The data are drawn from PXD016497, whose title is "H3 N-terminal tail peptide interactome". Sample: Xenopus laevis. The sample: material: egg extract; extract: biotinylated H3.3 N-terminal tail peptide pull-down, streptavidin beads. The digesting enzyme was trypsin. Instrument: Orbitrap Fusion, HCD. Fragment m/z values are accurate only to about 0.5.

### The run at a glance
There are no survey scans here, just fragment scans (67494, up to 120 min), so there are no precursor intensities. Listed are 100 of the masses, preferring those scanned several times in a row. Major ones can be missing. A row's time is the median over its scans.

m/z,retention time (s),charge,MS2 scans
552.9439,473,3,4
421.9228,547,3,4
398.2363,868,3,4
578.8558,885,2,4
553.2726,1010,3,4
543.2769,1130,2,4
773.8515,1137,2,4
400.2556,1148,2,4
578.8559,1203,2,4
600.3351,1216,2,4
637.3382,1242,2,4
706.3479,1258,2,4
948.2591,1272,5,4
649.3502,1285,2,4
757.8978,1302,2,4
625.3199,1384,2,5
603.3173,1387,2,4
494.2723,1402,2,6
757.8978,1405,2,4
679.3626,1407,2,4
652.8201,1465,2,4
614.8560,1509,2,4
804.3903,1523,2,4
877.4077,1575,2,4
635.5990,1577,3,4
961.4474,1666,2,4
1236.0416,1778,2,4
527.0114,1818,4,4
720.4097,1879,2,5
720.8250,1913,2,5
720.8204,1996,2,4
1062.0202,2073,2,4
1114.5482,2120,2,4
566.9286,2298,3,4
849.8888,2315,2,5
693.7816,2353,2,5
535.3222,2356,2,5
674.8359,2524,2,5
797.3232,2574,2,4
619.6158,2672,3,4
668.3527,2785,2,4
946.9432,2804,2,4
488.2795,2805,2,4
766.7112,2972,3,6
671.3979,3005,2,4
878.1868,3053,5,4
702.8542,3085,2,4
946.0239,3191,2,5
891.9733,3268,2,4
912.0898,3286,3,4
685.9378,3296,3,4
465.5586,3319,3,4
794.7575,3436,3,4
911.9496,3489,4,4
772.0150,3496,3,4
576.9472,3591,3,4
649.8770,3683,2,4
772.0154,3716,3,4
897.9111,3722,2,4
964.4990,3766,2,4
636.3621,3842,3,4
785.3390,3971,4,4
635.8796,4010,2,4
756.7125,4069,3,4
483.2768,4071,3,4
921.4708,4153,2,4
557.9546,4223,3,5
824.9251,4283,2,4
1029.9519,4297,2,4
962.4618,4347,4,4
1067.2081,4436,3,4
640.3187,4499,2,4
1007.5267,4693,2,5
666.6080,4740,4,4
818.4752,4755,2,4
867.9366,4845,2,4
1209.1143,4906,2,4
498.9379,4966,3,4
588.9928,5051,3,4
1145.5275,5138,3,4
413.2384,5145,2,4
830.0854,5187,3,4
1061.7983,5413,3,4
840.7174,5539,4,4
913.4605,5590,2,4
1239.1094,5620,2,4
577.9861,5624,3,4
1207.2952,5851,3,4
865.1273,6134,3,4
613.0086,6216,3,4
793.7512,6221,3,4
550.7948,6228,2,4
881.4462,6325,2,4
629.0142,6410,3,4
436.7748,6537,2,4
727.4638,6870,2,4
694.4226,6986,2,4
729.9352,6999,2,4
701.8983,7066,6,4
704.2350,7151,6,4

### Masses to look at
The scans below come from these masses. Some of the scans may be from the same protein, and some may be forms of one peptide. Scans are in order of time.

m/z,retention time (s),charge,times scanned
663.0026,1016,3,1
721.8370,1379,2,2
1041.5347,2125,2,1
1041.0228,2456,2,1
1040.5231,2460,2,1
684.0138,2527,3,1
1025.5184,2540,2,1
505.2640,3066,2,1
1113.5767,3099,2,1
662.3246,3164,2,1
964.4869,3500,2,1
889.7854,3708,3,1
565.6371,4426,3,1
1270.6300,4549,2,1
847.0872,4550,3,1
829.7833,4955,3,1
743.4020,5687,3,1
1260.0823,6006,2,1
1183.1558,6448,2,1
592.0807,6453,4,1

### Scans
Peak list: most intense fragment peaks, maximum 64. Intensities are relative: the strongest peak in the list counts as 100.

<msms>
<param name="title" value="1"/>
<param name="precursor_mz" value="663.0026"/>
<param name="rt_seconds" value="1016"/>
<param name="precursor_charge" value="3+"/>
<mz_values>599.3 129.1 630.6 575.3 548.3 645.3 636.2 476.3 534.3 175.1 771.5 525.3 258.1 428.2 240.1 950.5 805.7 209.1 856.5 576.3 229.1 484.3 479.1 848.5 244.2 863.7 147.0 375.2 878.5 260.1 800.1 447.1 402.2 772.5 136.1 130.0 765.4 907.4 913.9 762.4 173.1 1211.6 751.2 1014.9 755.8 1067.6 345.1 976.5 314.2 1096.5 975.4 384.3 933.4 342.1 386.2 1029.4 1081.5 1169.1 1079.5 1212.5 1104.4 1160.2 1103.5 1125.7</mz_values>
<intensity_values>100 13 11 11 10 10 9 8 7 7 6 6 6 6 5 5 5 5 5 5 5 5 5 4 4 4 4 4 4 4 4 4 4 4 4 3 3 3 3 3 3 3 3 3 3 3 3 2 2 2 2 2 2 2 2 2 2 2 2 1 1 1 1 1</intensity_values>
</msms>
Top hit: KESGEVKAEEDVSVGPAQK
Match confidence: 90%
From: a variant or close relative of Coatomer subunit beta (copb1.S, Q498K6)
Marked peaks:
  129.1 y1-18
  147.0 y1
  240.1 b2-18
  345.1 b3
  402.2 b4
  548.3 b16^3+ or y16^3+
  599.3 y6
  1029.4 y10

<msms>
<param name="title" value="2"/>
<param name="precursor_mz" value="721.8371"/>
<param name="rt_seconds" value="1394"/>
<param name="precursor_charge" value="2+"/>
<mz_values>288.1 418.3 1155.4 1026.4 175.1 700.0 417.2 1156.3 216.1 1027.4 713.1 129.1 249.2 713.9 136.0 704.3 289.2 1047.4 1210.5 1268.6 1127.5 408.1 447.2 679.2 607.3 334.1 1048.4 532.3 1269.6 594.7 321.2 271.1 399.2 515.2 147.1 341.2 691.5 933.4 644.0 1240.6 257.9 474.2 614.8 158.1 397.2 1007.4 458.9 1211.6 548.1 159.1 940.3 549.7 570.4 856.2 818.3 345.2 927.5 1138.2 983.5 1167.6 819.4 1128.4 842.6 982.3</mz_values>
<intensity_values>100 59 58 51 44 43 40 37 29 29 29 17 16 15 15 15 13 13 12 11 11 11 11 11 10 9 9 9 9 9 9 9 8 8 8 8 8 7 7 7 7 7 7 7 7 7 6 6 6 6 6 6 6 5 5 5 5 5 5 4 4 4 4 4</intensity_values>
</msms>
Top hit: TNYNDRFDEIR
Match confidence: 99%
From: 60S ribosomal protein L7a (XELAEV_18041589mg, A0A974C2F2)
Marked peaks:
  136.0 immonium Y
  158.1 y1-17
  175.1 y1
  216.1 b2
  271.1 y2-17
  288.1 y2
  399.2 y3-18
  417.2 y3
  418.3 y6^2+
  515.2 y4-17
  532.3 y4
  679.2 y5
  713.1 prec-18^2+
  818.3 y6-17
  933.4 y7-17
  1026.4 b8
  1027.4 b8 isotope
  1047.4 y8-17
  1048.4 y8-17 isotope
  1127.5 a9
  1155.4 b9
  1156.3 b9 isotope
  1210.5 y9-17
  1211.6 y9-17 isotope
  1240.6 a10
  1268.6 b10
  1269.6 b10 isotope

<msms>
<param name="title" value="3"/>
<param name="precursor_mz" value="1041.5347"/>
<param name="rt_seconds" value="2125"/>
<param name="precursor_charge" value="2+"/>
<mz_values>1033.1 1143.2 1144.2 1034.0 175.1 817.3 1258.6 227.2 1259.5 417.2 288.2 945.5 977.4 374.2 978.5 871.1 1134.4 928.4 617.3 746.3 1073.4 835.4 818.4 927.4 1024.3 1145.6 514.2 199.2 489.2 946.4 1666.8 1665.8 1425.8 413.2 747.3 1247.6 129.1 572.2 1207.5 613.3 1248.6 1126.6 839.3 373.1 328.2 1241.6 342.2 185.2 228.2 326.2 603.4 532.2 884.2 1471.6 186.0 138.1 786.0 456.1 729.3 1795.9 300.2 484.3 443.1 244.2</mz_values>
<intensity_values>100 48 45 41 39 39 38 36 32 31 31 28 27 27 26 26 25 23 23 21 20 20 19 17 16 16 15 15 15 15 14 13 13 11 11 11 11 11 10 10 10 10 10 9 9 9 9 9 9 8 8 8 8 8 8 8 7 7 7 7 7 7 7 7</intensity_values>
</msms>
Compared with scan 2, the neutral mass is about 639.40 Da heavier. The peaks in common include scan 2's y1, y2, y3 and y4. Shifted by that mass: that scan's b8 to 1665.8 (b14 here).
Top hit: LVEAVKTNYNDRFDEIR
Match confidence: 99%
From: 60S ribosomal protein L7a (XELAEV_18041589mg, A0A974C2F2)
Marked peaks:
  175.1 y1
  185.2 a2
  288.2 y2
  342.2 b3
  413.2 b4
  417.2 y3
  484.3 a5
  514.2 y4-18
  532.2 y4
  786.0 y12^2+
  817.3 y6-18
  818.4 y6-18 isotope
  835.4 y6
  871.1 y14^2+
  1247.6 b11
  1248.6 b11 isotope
  1665.8 b14
  1666.8 b14 isotope

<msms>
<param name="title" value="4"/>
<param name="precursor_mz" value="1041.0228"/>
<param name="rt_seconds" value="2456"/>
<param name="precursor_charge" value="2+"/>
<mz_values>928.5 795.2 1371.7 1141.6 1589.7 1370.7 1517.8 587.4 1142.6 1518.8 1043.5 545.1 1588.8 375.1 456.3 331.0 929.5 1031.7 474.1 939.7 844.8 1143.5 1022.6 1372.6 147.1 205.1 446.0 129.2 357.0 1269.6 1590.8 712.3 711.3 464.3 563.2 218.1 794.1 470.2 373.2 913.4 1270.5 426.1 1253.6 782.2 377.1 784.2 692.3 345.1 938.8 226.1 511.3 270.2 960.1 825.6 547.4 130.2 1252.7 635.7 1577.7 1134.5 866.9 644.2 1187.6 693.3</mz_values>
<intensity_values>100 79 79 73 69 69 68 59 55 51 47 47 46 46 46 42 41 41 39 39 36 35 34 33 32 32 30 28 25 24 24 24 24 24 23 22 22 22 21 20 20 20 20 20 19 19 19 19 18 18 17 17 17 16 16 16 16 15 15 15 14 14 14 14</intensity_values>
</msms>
Top hit: TCTSVAFTQVNPEDKGALAK selected as M+1
Match confidence: 65%
Alternative assignments: TCTSVAFTQVN(deam)PEDKGALAK - 30%
From: a variant or close relative of 60S ribosomal protein L7a (XELAEV_18041589mg, A0A974C2F2)
Marked peaks for the leading candidate:
  129.2 y1-18
  147.1 y1
  205.1 b2
  218.1 y2
  375.1 b4-18
  464.3 a5
  545.1 b6-18
  563.2 b6
  587.4 y6
  692.3 b7-18
  795.2 y15^2+
  844.8 y16^2+
  928.5 y9
  929.5 y9 isotope
  1031.7 prec-18^2+
  1134.5 b11-18
  1141.6 y11
  1142.6 y11 isotope
  1252.7 y12-17
  1269.6 y12
  1270.5 y12 isotope
  1370.7 y13
  1517.8 y14
  1518.8 y14 isotope
  1588.8 y15

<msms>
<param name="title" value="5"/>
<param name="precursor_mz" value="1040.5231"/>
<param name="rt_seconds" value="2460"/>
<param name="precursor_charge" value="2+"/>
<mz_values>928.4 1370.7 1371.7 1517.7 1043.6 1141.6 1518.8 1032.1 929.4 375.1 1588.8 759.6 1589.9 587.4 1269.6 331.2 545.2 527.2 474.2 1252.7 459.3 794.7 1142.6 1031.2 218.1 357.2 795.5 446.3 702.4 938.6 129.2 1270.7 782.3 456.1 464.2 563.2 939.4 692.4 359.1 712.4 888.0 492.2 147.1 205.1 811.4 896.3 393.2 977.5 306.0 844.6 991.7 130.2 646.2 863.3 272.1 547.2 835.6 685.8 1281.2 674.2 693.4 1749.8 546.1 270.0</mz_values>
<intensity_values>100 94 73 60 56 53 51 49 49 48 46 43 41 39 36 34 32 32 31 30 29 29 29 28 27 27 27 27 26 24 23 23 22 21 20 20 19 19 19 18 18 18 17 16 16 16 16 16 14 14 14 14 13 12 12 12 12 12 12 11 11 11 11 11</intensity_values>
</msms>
Top hit: TCTSVAFTQVNPEDKGALAK
Match confidence: 99%
From: a variant or close relative of 60S ribosomal protein L7a (XELAEV_18041589mg, A0A974C2F2)
Marked peaks:
  129.2 y1-18
  147.1 y1
  205.1 b2
  218.1 y2
  306.0 b3
  331.2 y3
  375.1 b4-18
  393.2 b4
  459.3 y5
  464.2 a5
  474.2 b5-18
  492.2 b5
  545.2 b6-18
  546.1 b6-18 isotope
  563.2 b6
  587.4 y6
  685.8 y13^2+
  692.4 b7-18
  693.4 b7-18 isotope
  702.4 y7
  759.6 y14^2+
  811.4 b8
  835.6 y16-18^2+
  844.6 y16^2+
  888.0 y17^2+
  928.4 y9
  929.4 y9 isotope
  938.6 y18^2+
  1141.6 y11
  1142.6 y11 isotope
  1269.6 y12
  1270.7 y12 isotope
  1370.7 y13
  1371.7 y13 isotope
  1517.7 y14
  1518.8 y14 isotope
  1588.8 y15
  1589.9 y15 isotope
  1749.8 b17

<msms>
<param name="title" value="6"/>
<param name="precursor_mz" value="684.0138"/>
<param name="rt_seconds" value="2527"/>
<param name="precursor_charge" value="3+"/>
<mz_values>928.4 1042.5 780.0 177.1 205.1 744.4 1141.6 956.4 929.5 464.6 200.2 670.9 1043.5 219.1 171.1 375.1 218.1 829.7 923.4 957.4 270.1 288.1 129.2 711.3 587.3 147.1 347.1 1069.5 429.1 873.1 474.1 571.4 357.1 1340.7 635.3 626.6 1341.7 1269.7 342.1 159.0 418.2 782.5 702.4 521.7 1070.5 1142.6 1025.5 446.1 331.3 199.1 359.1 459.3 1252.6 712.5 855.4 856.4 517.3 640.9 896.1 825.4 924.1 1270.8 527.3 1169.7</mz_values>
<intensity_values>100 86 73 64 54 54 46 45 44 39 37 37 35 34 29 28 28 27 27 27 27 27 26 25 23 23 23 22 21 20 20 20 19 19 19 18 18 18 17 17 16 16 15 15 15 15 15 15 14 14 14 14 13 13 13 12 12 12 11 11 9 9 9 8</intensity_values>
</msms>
Top hit: TCTSVAFAQVNPEDKGALAK
Match confidence: 99%
From: 60S ribosomal protein L7a (XELAEV_18041589mg, A0A974C2F2)
Marked peaks:
  147.1 y1
  177.1 a2
  200.2 y2-18
  205.1 b2
  218.1 y2
  288.1 b3-18
  331.3 y3
  375.1 b4-18
  459.3 y5
  474.1 b5-18
  521.7 y10^2+
  571.4 y11^2+
  587.3 y6
  635.3 y12^2+
  670.9 y13^2+
  702.4 y7
  744.4 y14^2+
  780.0 y15^2+
  825.4 b16^2+
  829.7 y16^2+
  873.1 y17^2+
  923.4 y18^2+
  928.4 y9
  929.5 y9 isotope
  1025.5 y10-17
  1042.5 y10
  1043.5 y10 isotope
  1141.6 y11
  1142.6 y11 isotope
  1252.6 y12-17
  1269.7 y12
  1270.8 y12 isotope
  1340.7 y13
  1341.7 y13 isotope

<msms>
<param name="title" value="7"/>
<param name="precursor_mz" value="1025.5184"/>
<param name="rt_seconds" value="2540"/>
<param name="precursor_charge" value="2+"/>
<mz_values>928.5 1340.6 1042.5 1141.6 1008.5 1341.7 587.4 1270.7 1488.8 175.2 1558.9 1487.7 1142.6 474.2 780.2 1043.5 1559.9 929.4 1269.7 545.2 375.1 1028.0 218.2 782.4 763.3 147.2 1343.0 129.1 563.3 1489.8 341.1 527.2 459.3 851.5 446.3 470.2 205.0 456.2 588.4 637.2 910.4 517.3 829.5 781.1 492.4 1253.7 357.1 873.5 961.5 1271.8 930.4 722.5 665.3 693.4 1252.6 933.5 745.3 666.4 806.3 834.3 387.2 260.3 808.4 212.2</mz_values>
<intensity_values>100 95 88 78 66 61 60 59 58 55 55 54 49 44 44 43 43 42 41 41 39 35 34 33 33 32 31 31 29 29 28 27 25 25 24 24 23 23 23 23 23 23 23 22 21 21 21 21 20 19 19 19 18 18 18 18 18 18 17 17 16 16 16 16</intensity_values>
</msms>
Same neutral mass as scan 6, at another charge and at about the same time. Recurring here: that scan's y6, y9, y10, y11, y12, y13, y15^2+ and y16^2+.
Top hit: TCTSVAFAQVNPEDKGALAK
Match confidence: 99%
From: 60S ribosomal protein L7a (XELAEV_18041589mg, A0A974C2F2)
Marked peaks:
  129.1 y1-18
  147.2 y1
  205.0 b2
  218.2 y2
  375.1 b4-18
  459.3 y5
  474.2 b5-18
  492.4 b5
  545.2 b6-18
  563.3 b6
  587.4 y6
  588.4 y6 isotope
  763.3 b8-18
  780.2 y15^2+
  829.5 y16^2+
  910.4 y9-18
  928.5 y9
  929.4 y9 isotope
  1008.5 b10
  1042.5 y10
  1043.5 y10 isotope
  1141.6 y11
  1142.6 y11 isotope
  1252.6 y12-17
  1269.7 y12
  1340.6 y13
  1341.7 y13 isotope
  1487.7 y14
  1488.8 y14 isotope
  1558.9 y15
  1559.9 y15 isotope

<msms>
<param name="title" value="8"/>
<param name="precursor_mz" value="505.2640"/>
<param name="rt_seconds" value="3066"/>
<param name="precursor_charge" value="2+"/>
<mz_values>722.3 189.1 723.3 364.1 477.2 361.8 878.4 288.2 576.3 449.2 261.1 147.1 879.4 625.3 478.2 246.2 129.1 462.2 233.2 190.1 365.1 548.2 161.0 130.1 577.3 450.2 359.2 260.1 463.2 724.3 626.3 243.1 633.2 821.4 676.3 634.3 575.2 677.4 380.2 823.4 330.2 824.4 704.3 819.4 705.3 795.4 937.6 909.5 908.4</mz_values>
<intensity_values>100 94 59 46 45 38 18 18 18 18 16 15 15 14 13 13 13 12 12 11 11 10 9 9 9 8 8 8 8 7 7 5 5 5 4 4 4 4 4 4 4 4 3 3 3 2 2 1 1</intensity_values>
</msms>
Top hit: MGVPYCIVK
Match confidence: 99%
From: 60S ribosomal protein L7a (XELAEV_18041589mg, A0A974C2F2)
Marked peaks:
  129.1 y1-18
  147.1 y1
  161.0 a2
  189.1 b2
  246.2 y2
  260.1 a3
  288.2 b3
  359.2 y3
  361.8 y6^2+
  462.2 y4
  548.2 b5
  625.3 y5
  626.3 y5 isotope
  633.2 b6-18
  704.3 y6-18
  722.3 y6
  723.3 y6 isotope
  821.4 y7
  878.4 y8

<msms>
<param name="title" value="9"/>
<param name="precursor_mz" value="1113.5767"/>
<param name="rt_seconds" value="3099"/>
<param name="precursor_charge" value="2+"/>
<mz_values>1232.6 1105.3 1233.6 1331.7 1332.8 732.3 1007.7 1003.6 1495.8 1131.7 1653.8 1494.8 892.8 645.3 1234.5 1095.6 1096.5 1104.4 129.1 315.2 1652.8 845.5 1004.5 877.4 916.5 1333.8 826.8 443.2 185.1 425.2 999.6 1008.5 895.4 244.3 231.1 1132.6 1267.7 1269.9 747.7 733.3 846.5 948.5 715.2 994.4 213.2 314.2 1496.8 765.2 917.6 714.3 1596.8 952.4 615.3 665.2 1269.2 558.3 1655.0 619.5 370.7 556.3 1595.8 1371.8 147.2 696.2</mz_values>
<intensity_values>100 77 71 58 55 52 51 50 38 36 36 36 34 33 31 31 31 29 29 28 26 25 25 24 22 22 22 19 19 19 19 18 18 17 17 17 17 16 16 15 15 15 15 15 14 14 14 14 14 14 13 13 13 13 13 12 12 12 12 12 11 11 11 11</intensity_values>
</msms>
Top hit: LVTEMGTYVTQSALSSSRPAK
Match confidence: 99%
From: a variant or close relative of Coatomer subunit beta (copb1.S, Q498K6)
Marked peaks:
  129.1 y1-18
  147.2 y1
  185.1 a2
  213.2 b2
  314.2 b3
  315.2 y3
  425.2 b4-18
  443.2 b4
  556.3 b5-18
  558.3 y5
  645.3 y6
  714.3 b7-18 or y7-18
  732.3 y7 or b7
  845.5 y8
  846.5 y8 isotope
  877.4 b8-18
  892.8 y17^2+
  895.4 b8
  916.5 y9
  917.6 y9 isotope
  994.4 b9
  1003.6 y10
  1004.5 y10 isotope
  1007.7 y19^2+
  1095.6 b10
  1104.4 prec-18^2+
  1131.7 y11
  1132.6 y11 isotope
  1232.6 y12
  1233.6 y12 isotope
  1331.7 y13
  1332.8 y13 isotope
  1494.8 y14
  1495.8 y14 isotope
  1595.8 y15
  1596.8 y15 isotope
  1652.8 y16

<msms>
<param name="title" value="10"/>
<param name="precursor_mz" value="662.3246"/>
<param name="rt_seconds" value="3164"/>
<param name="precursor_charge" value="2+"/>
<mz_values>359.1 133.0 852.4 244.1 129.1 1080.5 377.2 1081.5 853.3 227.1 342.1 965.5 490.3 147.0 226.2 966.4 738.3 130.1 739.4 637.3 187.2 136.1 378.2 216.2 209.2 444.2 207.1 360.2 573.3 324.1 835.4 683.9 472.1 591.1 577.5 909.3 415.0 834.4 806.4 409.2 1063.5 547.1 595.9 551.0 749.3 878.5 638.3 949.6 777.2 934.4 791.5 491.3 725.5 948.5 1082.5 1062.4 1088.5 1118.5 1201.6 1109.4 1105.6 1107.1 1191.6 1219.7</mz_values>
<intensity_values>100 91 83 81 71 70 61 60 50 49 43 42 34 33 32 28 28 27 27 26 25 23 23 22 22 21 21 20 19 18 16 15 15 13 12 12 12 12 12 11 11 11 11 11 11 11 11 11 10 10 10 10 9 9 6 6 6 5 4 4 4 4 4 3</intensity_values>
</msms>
Top hit: DQDINTFITEK
Match confidence: 99%
From: Eukaryotic Translation initiation factor 4 gamma 1 isoform X1 (eif4g1.L, A0A8J0V8H5)
Marked peaks:
  129.1 y1-18
  147.0 y1
  216.2 a2
  227.1 b2-17
  244.1 b2
  342.1 b3-17
  359.1 b3
  377.2 y3
  444.2 a4
  472.1 b4
  490.3 y4
  491.3 y4 isotope
  595.9 y10-18^2+
  637.3 y5
  638.3 y5 isotope
  738.3 y6
  806.4 a7
  834.4 b7 or y7-18
  835.4 y7-17
  852.4 y7
  853.3 y7 isotope
  965.5 y8
  966.4 y8 isotope
  1062.4 y9-18
  1063.5 y9-17
  1080.5 y9
  1081.5 y9 isotope
  1191.6 y10-17

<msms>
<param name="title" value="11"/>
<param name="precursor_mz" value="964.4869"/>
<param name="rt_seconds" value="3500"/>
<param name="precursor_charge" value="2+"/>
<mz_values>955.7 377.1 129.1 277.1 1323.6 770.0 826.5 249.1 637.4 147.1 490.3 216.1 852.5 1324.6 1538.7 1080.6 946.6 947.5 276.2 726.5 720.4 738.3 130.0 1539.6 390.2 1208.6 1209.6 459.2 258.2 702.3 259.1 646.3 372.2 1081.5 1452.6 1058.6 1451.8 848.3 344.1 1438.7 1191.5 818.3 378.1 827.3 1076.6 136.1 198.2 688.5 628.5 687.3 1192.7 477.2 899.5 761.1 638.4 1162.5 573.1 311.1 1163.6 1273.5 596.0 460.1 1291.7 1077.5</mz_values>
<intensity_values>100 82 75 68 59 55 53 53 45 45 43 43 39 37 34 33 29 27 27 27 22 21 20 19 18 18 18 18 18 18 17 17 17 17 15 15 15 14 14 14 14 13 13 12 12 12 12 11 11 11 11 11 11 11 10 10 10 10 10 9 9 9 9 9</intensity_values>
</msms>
Relative to scan 10, the neutral mass is about 604.32 Da heavier. Recurring here: that scan's y1, y3, y4, y5, y6, y7 and y9. Moved by the same mass: scan 10's b2 to 848.3 (b7 here), b4 to 1076.6 (b9 here).
Top hit: EFLSKDQDINTFITEK
Match confidence: 99%
From: Eukaryotic Translation initiation factor 4 gamma 1 isoform X1 (eif4g1.L, A0A8J0V8H5)
Marked peaks:
  129.1 y1-18
  147.1 y1
  249.1 a2
  258.2 y2-18
  276.2 y2
  277.1 b2
  372.2 b3-18
  377.1 y3
  378.1 y3 isotope
  390.2 b3
  459.2 b4-18
  477.2 b4
  490.3 y4
  596.0 b10^2+ or y10-18^2+
  637.4 y5
  638.4 y5 isotope
  646.3 b11^2+
  702.3 b6-18
  720.4 b6
  726.5 y12^2+
  738.3 y6
  770.0 y13^2+
  826.5 y14^2+
  848.3 b7
  852.5 y7
  955.7 prec-18^2+
  1058.6 b9-18
  1076.6 b9
  1077.5 b9 isotope
  1080.6 y9
  1081.5 y9 isotope
  1162.5 a10
  1191.5 y10-17
  1192.7 y10-17 isotope
  1208.6 y10
  1273.5 b11-18
  1291.7 b11
  1323.6 y11
  1324.6 y11 isotope
  1438.7 b12
  1451.8 y12
  1452.6 y12 isotope
  1538.7 y13
  1539.6 y13 isotope

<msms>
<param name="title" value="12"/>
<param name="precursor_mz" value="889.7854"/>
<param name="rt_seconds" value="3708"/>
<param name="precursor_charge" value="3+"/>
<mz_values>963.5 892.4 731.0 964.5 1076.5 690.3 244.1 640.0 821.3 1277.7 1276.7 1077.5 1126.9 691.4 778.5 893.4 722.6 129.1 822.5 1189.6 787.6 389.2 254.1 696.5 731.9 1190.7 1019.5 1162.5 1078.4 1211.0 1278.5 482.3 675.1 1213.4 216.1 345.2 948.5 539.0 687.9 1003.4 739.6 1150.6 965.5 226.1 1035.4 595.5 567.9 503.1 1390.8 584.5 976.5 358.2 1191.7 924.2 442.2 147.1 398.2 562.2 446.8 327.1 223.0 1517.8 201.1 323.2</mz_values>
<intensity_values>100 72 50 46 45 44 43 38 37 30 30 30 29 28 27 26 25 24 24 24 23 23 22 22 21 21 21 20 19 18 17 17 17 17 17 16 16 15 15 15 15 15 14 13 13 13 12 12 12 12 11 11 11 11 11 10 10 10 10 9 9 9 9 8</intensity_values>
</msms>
Top hit: NETASKEDQFQLSLLAAMGTTQRK
Match confidence: 99%
From: Coatomer subunit beta (copb1.S, Q498K6)
Marked peaks:
  129.1 y1-18
  147.1 y1
  216.1 y3^2+ or a2
  226.1 b2-18
  244.1 b2
  327.1 b3-18
  345.2 b3
  398.2 b4-18
  446.8 y8^2+
  482.3 y9^2+
  503.1 b5
  539.0 y10^2+
  595.5 y11^2+
  640.0 b11^2+
  690.3 y6
  696.5 b12^2+
  722.6 y19^3+
  731.0 b13-18^2+
  821.3 y7
  892.4 y8
  893.4 y8 isotope
  924.2 b17^2+
  963.5 y9
  964.5 y9 isotope
  1003.4 b9
  1076.5 y10
  1077.5 y10 isotope
  1126.9 y20^2+
  1150.6 b10
  1162.5 y21^2+
  1189.6 y11
  1190.7 y11 isotope
  1276.7 y12
  1517.8 y14

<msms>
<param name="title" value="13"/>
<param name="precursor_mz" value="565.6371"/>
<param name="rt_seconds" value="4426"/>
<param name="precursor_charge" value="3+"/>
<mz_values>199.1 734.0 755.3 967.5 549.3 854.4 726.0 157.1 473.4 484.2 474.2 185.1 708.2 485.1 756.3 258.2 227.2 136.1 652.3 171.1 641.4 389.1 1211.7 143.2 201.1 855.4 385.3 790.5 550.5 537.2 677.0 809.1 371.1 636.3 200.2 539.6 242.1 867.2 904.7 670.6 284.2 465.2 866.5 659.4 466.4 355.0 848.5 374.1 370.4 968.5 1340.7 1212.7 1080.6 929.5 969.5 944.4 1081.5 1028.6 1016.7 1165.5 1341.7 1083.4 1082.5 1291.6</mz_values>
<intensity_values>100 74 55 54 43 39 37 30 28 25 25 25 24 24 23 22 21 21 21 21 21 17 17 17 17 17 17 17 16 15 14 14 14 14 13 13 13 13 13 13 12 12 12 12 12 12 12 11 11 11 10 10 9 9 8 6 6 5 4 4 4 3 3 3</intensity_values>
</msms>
Top hit: LLQEMILVCDAYRK
Match confidence: 99%
From: Coatomer subunit beta (copb1.S, Q498K6)
Marked peaks:
  136.1 immonium Y
  199.1 a2
  227.2 b2
  484.2 b4 or y8^2+
  537.2 y4
  652.3 y5
  726.0 y12-18^2+
  755.3 y6
  756.3 y6 isotope
  854.4 y7
  855.4 y7 isotope
  967.5 y8
  968.5 y8 isotope
  1080.6 y9
  1081.5 y9 isotope
  1211.7 y10
  1212.7 y10 isotope
  1340.7 y11
  1341.7 y11 isotope

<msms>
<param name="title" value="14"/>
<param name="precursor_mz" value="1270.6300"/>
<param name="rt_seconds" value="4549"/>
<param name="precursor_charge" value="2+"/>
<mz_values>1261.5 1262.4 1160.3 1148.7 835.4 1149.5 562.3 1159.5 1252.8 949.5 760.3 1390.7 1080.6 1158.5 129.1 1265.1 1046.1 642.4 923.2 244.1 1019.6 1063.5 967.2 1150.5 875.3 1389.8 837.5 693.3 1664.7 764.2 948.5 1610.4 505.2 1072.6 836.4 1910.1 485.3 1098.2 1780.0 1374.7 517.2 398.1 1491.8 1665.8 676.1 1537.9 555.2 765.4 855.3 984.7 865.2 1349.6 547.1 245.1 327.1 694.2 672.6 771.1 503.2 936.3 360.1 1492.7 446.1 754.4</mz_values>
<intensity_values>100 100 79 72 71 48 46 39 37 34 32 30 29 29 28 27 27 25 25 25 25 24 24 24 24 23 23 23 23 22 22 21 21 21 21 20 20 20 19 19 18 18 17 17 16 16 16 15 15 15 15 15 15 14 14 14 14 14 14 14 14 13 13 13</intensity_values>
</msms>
Top hit: NETASKEDQFQLSLLAAMGTTQR selected as M+1
Match confidence: 99%
From: Coatomer subunit beta (copb1.S, Q498K6)
Marked peaks:
  244.1 b2
  327.1 b3-18
  398.1 b4-18
  485.3 b5-18
  503.2 b5
  505.2 y4
  562.3 y5
  693.3 y6
  760.3 b7
  835.4 y8
  836.4 y8 isotope
  875.3 b8
  948.5 y9
  1098.2 y20^2+
  1148.7 y11 or y21^2+
  1150.5 b10
  1261.5 prec-18^2+
  1374.7 b12-17
  1389.8 y13
  1780.0 y16

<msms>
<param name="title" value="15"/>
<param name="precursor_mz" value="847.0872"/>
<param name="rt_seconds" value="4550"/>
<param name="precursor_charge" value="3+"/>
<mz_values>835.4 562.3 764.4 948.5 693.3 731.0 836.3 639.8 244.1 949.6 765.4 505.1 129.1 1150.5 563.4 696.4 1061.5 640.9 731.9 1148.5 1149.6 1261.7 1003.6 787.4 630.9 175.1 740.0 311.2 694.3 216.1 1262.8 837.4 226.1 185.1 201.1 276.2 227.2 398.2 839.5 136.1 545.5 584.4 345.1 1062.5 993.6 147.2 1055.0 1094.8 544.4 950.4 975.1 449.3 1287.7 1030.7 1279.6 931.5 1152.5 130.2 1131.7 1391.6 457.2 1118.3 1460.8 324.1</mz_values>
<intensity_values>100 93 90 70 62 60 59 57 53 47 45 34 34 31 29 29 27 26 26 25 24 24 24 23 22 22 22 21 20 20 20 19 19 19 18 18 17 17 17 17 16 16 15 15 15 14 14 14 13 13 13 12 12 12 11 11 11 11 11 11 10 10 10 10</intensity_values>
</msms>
Relative to scan 12, this peptide measures about 128.09 Da lighter. The peaks in common include that scan's b2, b3, b10, b11^2+ and b12^2+. Moved by the same mass: that scan's y6 to 562.3 (y5 here), y7 to 693.3 (y6 here), y8 to 764.4 (y7 here), y9 to 835.4 (y8 here), y10 to 948.5 (y9 here).
Top hit: NETASKEDQFQLSLLAAMGTTQR
Match confidence: 99%
From: Coatomer subunit beta (copb1.S, Q498K6)
Marked peaks:
  175.1 y1
  216.1 a2
  244.1 b2
  345.1 b3
  398.2 b4-18
  505.1 y4
  562.3 y5
  563.4 y5 isotope
  630.9 b11-18^2+
  639.8 b11^2+
  693.3 y6
  694.3 y6 isotope
  696.4 b12^2+
  731.0 b13-18^2+
  740.0 b13^2+
  764.4 y7
  765.4 y7 isotope
  787.4 b14-18^2+
  835.4 y8
  836.3 y8 isotope
  931.5 y9-17
  948.5 y9
  949.6 y9 isotope
  1061.5 y10
  1148.5 y11 or y21^2+
  1150.5 b10
  1261.7 y12
  1262.8 y12 isotope
  1391.6 b12

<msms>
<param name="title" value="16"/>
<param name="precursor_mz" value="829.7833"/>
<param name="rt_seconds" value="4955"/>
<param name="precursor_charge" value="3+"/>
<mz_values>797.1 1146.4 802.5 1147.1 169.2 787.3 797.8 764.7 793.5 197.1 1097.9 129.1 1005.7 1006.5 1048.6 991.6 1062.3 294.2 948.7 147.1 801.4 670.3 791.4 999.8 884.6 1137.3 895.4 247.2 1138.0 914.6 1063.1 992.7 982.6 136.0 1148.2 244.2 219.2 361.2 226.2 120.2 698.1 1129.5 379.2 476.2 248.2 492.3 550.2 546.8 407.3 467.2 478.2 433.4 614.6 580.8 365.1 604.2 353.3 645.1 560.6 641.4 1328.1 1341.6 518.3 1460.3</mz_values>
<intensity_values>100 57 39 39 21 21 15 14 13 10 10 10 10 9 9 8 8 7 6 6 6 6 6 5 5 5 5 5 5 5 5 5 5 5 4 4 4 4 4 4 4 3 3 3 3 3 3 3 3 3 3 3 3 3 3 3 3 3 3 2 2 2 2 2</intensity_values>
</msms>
Top hit: VPPAINQFTQALDRQTATQLFK
Match confidence: 99%
From: 60S ribosomal protein L7a (XELAEV_18041589mg, A0A974C2F2)
Marked peaks:
  120.2 immonium F
  129.1 y1-18
  147.1 y1
  169.2 a2
  197.1 b2
  365.1 b4
  407.3 y3
  478.2 b5
  546.8 y9^2+
  764.7 y20^3+
  797.1 y21^3+
  884.6 y15^2+
  948.7 y16^2+
  1005.7 y17^2+
  1062.3 y18^2+
  1097.9 y19^2+ or b20^2+
  1146.4 y20^2+

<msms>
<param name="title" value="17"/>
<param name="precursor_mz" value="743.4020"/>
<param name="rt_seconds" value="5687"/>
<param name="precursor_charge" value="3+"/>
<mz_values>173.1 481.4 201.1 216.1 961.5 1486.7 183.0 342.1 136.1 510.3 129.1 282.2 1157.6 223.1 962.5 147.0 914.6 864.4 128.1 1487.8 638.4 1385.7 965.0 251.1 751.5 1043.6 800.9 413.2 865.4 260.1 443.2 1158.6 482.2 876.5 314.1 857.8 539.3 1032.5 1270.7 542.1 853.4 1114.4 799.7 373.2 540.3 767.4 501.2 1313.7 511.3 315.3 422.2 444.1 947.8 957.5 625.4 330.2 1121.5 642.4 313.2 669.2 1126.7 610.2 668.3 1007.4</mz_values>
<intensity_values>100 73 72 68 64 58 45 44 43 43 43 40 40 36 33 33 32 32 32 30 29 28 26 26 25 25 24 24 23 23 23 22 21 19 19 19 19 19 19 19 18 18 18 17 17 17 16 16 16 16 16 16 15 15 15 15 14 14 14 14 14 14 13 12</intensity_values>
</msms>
Top hit: VTVNTNITDLNEYLQHILK
Match confidence: 99%
From: Coatomer subunit beta (copb1.S, Q498K6)
Marked peaks:
  129.1 y1-18
  136.1 immonium Y
  147.0 y1
  173.1 a2
  183.0 b2-18
  201.1 b2
  260.1 y2
  282.2 b3-18
  373.2 y3
  422.2 b8^2+
  510.3 y4
  511.3 y4 isotope
  638.4 y5
  751.5 y6
  800.9 y13^2+
  857.8 y14^2+
  914.6 y7
  965.0 y16^2+
  1032.5 b18-18^2+
  1043.6 y8
  1157.6 y9
  1158.6 y9 isotope
  1270.7 y10
  1385.7 y11
  1486.7 y12
  1487.8 y12 isotope

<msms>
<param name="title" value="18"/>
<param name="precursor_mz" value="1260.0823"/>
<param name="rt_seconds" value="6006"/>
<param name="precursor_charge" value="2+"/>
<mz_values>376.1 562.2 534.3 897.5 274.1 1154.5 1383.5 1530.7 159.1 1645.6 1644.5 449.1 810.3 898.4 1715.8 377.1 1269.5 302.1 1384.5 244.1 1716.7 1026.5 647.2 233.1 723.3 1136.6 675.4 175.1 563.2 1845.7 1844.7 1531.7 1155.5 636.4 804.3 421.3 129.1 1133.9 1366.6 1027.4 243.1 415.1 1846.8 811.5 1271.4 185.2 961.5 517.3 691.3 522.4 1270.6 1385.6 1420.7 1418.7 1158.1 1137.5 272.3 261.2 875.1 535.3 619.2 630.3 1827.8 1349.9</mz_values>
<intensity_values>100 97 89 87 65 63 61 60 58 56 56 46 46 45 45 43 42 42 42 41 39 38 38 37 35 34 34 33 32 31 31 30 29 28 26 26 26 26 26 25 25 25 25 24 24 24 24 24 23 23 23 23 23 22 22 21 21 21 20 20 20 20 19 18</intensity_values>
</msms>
Top hit: IFDWIEANFNDQESSSNTFVR
Match confidence: 99%
From: Eukaryotic Translation initiation factor 4 gamma 1 isoform X1 (eif4g1.L, A0A8J0V8H5)
Marked peaks:
  159.1 immonium W
  175.1 y1
  233.1 a2
  243.1 b2-18
  261.2 b2
  274.1 y2
  376.1 b3
  421.3 y3
  522.4 y4
  562.2 b4
  563.2 b4 isotope
  619.2 y5-17
  636.4 y5
  675.4 b5
  723.3 y6
  804.3 b6
  810.3 y7
  811.5 y7 isotope
  897.5 y8
  898.4 y8 isotope
  961.5 a8
  1026.5 y9
  1027.4 y9 isotope
  1136.6 b9
  1137.5 b9 isotope
  1154.5 y10
  1155.5 y10 isotope
  1269.5 y11
  1270.6 y11 isotope
  1366.6 y12-17
  1383.5 y12
  1384.5 y12 isotope
  1530.7 y13
  1531.7 y13 isotope
  1644.5 y14
  1645.6 y14 isotope
  1715.8 y15
  1716.7 y15 isotope
  1827.8 y16-17
  1844.7 y16
  1845.7 y16 isotope

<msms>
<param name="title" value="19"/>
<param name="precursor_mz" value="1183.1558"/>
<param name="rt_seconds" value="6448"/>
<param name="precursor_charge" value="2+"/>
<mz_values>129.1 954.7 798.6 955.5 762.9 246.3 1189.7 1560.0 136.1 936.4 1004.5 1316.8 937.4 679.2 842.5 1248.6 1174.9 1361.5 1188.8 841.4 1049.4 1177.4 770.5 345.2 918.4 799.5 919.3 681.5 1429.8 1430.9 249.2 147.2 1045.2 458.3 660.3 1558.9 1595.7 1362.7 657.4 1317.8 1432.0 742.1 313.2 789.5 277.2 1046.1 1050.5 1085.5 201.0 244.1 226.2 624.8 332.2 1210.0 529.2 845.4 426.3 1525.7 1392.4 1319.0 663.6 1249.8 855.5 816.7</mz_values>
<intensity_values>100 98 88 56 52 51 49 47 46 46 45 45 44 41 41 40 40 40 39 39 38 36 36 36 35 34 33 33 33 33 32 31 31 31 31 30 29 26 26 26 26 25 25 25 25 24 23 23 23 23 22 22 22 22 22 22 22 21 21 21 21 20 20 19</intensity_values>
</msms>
Top hit: YLSDEAKELQALYALQALVVK
Match confidence: 99%
From: Eukaryotic Translation initiation factor 4 gamma 1 isoform X1 (eif4g1.L, A0A8J0V8H5)
Marked peaks:
  129.1 y1-18
  147.2 y1
  246.3 y2
  249.2 a2
  277.2 b2
  345.2 y3
  458.3 y4
  529.2 y5
  624.8 b11^2+
  657.4 y6
  679.2 b6
  681.5 b12^2+
  762.9 b13^2+
  770.5 y7
  789.5 b7-18 or b14-18^2+
  798.6 b14^2+
  841.4 y8
  918.4 b8-18
  936.4 b8
  1004.5 y9
  1045.2 y19^2+
  1049.4 b9
  1050.5 b9 isotope
  1177.4 b10
  1188.8 y11
  1248.6 b11
  1316.8 y12
  1317.8 y12 isotope
  1429.8 y13
  1430.9 y13 isotope
  1558.9 y14
  1595.7 b14

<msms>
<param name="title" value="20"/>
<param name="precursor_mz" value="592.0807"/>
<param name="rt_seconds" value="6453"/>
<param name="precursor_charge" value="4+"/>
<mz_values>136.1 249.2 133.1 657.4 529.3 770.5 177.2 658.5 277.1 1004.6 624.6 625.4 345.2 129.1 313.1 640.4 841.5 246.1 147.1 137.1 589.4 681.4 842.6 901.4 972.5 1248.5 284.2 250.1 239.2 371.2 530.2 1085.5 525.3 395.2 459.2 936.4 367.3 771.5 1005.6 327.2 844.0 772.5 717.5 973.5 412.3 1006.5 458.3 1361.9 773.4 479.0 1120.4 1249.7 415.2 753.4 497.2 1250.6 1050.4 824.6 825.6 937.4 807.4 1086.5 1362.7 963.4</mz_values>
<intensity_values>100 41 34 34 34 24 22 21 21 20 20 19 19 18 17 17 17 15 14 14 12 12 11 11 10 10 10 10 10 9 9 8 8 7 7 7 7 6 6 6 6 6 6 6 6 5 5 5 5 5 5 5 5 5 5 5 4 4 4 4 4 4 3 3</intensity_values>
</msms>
The same neutral mass as scan 19, in a different charge state and at about the same time. Shared peaks include scan 19's y2, y3, y4, y5, y6, y7, y8 and y9.
Top hit: YLSDEAKELQALYALQALVVK
Match confidence: 99%
From: Eukaryotic Translation initiation factor 4 gamma 1 isoform X1 (eif4g1.L, A0A8J0V8H5)
Marked peaks:
  129.1 y1-18
  136.1 immonium Y
  147.1 y1
  246.1 y2
  249.2 a2
  277.1 b2
  327.2 y3-18
  345.2 y3
  458.3 y4
  479.0 b4
  525.3 b9^2+
  529.3 y5
  530.2 y5 isotope
  589.4 b10^2+
  624.6 b11^2+
  640.4 y6-17
  657.4 y6
  681.4 b12^2+
  770.5 y7
  771.5 y7 isotope
  807.4 b7
  841.5 y8
  842.6 y8 isotope
  844.0 y15^2+
  936.4 b8
  937.4 b8 isotope
  1004.6 y9
  1005.6 y9 isotope
  1248.5 b11
  1249.7 b11 isotope

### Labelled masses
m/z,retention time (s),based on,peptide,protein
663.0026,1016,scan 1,KESGEVKAEEDVSVGPAQK,a variant or close relative of copb1.S
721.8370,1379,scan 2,TNYNDRFDEIR,60S ribosomal protein L7a (A0A974C2F2)
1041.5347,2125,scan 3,LVEAVKTNYNDRFDEIR,60S ribosomal protein L7a (A0A974C2F2)
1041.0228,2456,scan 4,TCTSVAFTQVNPEDKGALAK selected as M+1 (uncertain),a variant or close relative of 60S ribosomal protein L7a (A0A974C2F2)
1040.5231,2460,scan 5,TCTSVAFTQVNPEDKGALAK,a variant or close relative of 60S ribosomal protein L7a (A0A974C2F2)
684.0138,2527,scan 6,TCTSVAFAQVNPEDKGALAK,60S ribosomal protein L7a (A0A974C2F2)
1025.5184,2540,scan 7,TCTSVAFAQVNPEDKGALAK,60S ribosomal protein L7a (A0A974C2F2)
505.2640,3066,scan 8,MGVPYCIVK,60S ribosomal protein L7a (A0A974C2F2)
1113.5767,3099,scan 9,LVTEMGTYVTQSALSSSRPAK,a variant or close relative of copb1.S
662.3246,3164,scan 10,DQDINTFITEK,eif4g1.L
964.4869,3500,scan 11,EFLSKDQDINTFITEK,eif4g1.L
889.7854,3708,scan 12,NETASKEDQFQLSLLAAMGTTQRK,copb1.S
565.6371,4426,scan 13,LLQEMILVCDAYRK,copb1.S
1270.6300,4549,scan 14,NETASKEDQFQLSLLAAMGTTQR selected as M+1,copb1.S
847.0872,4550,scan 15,NETASKEDQFQLSLLAAMGTTQR,copb1.S
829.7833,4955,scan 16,VPPAINQFTQALDRQTATQLFK,60S ribosomal protein L7a (A0A974C2F2)
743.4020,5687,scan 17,VTVNTNITDLNEYLQHILK,copb1.S
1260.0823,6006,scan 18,IFDWIEANFNDQESSSNTFVR,eif4g1.L
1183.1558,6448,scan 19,YLSDEAKELQALYALQALVVK,eif4g1.L
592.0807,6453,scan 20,YLSDEAKELQALYALQALVVK,eif4g1.L

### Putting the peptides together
- Scans 1, 9, 12, 13, 14, 15 and 17: 6 peptides of Coatomer subunit beta (copb1.S, Q498K6) or of its close relatives.
- Scans 2, 3, 4, 5, 6, 7, 8 and 16: 6 peptides of 60S ribosomal protein L7a (XELAEV_18041589mg, A0A974C2F2) or of its close relatives.
- Scans 10, 11, 18, 19 and 20: 4 peptides of Eukaryotic Translation initiation factor 4 gamma 1 isoform X1 (eif4g1.L, A0A8J0V8H5). These scans cover residues 1413-1428, 1468-1488 and 1522-1542 of its 1606 residues.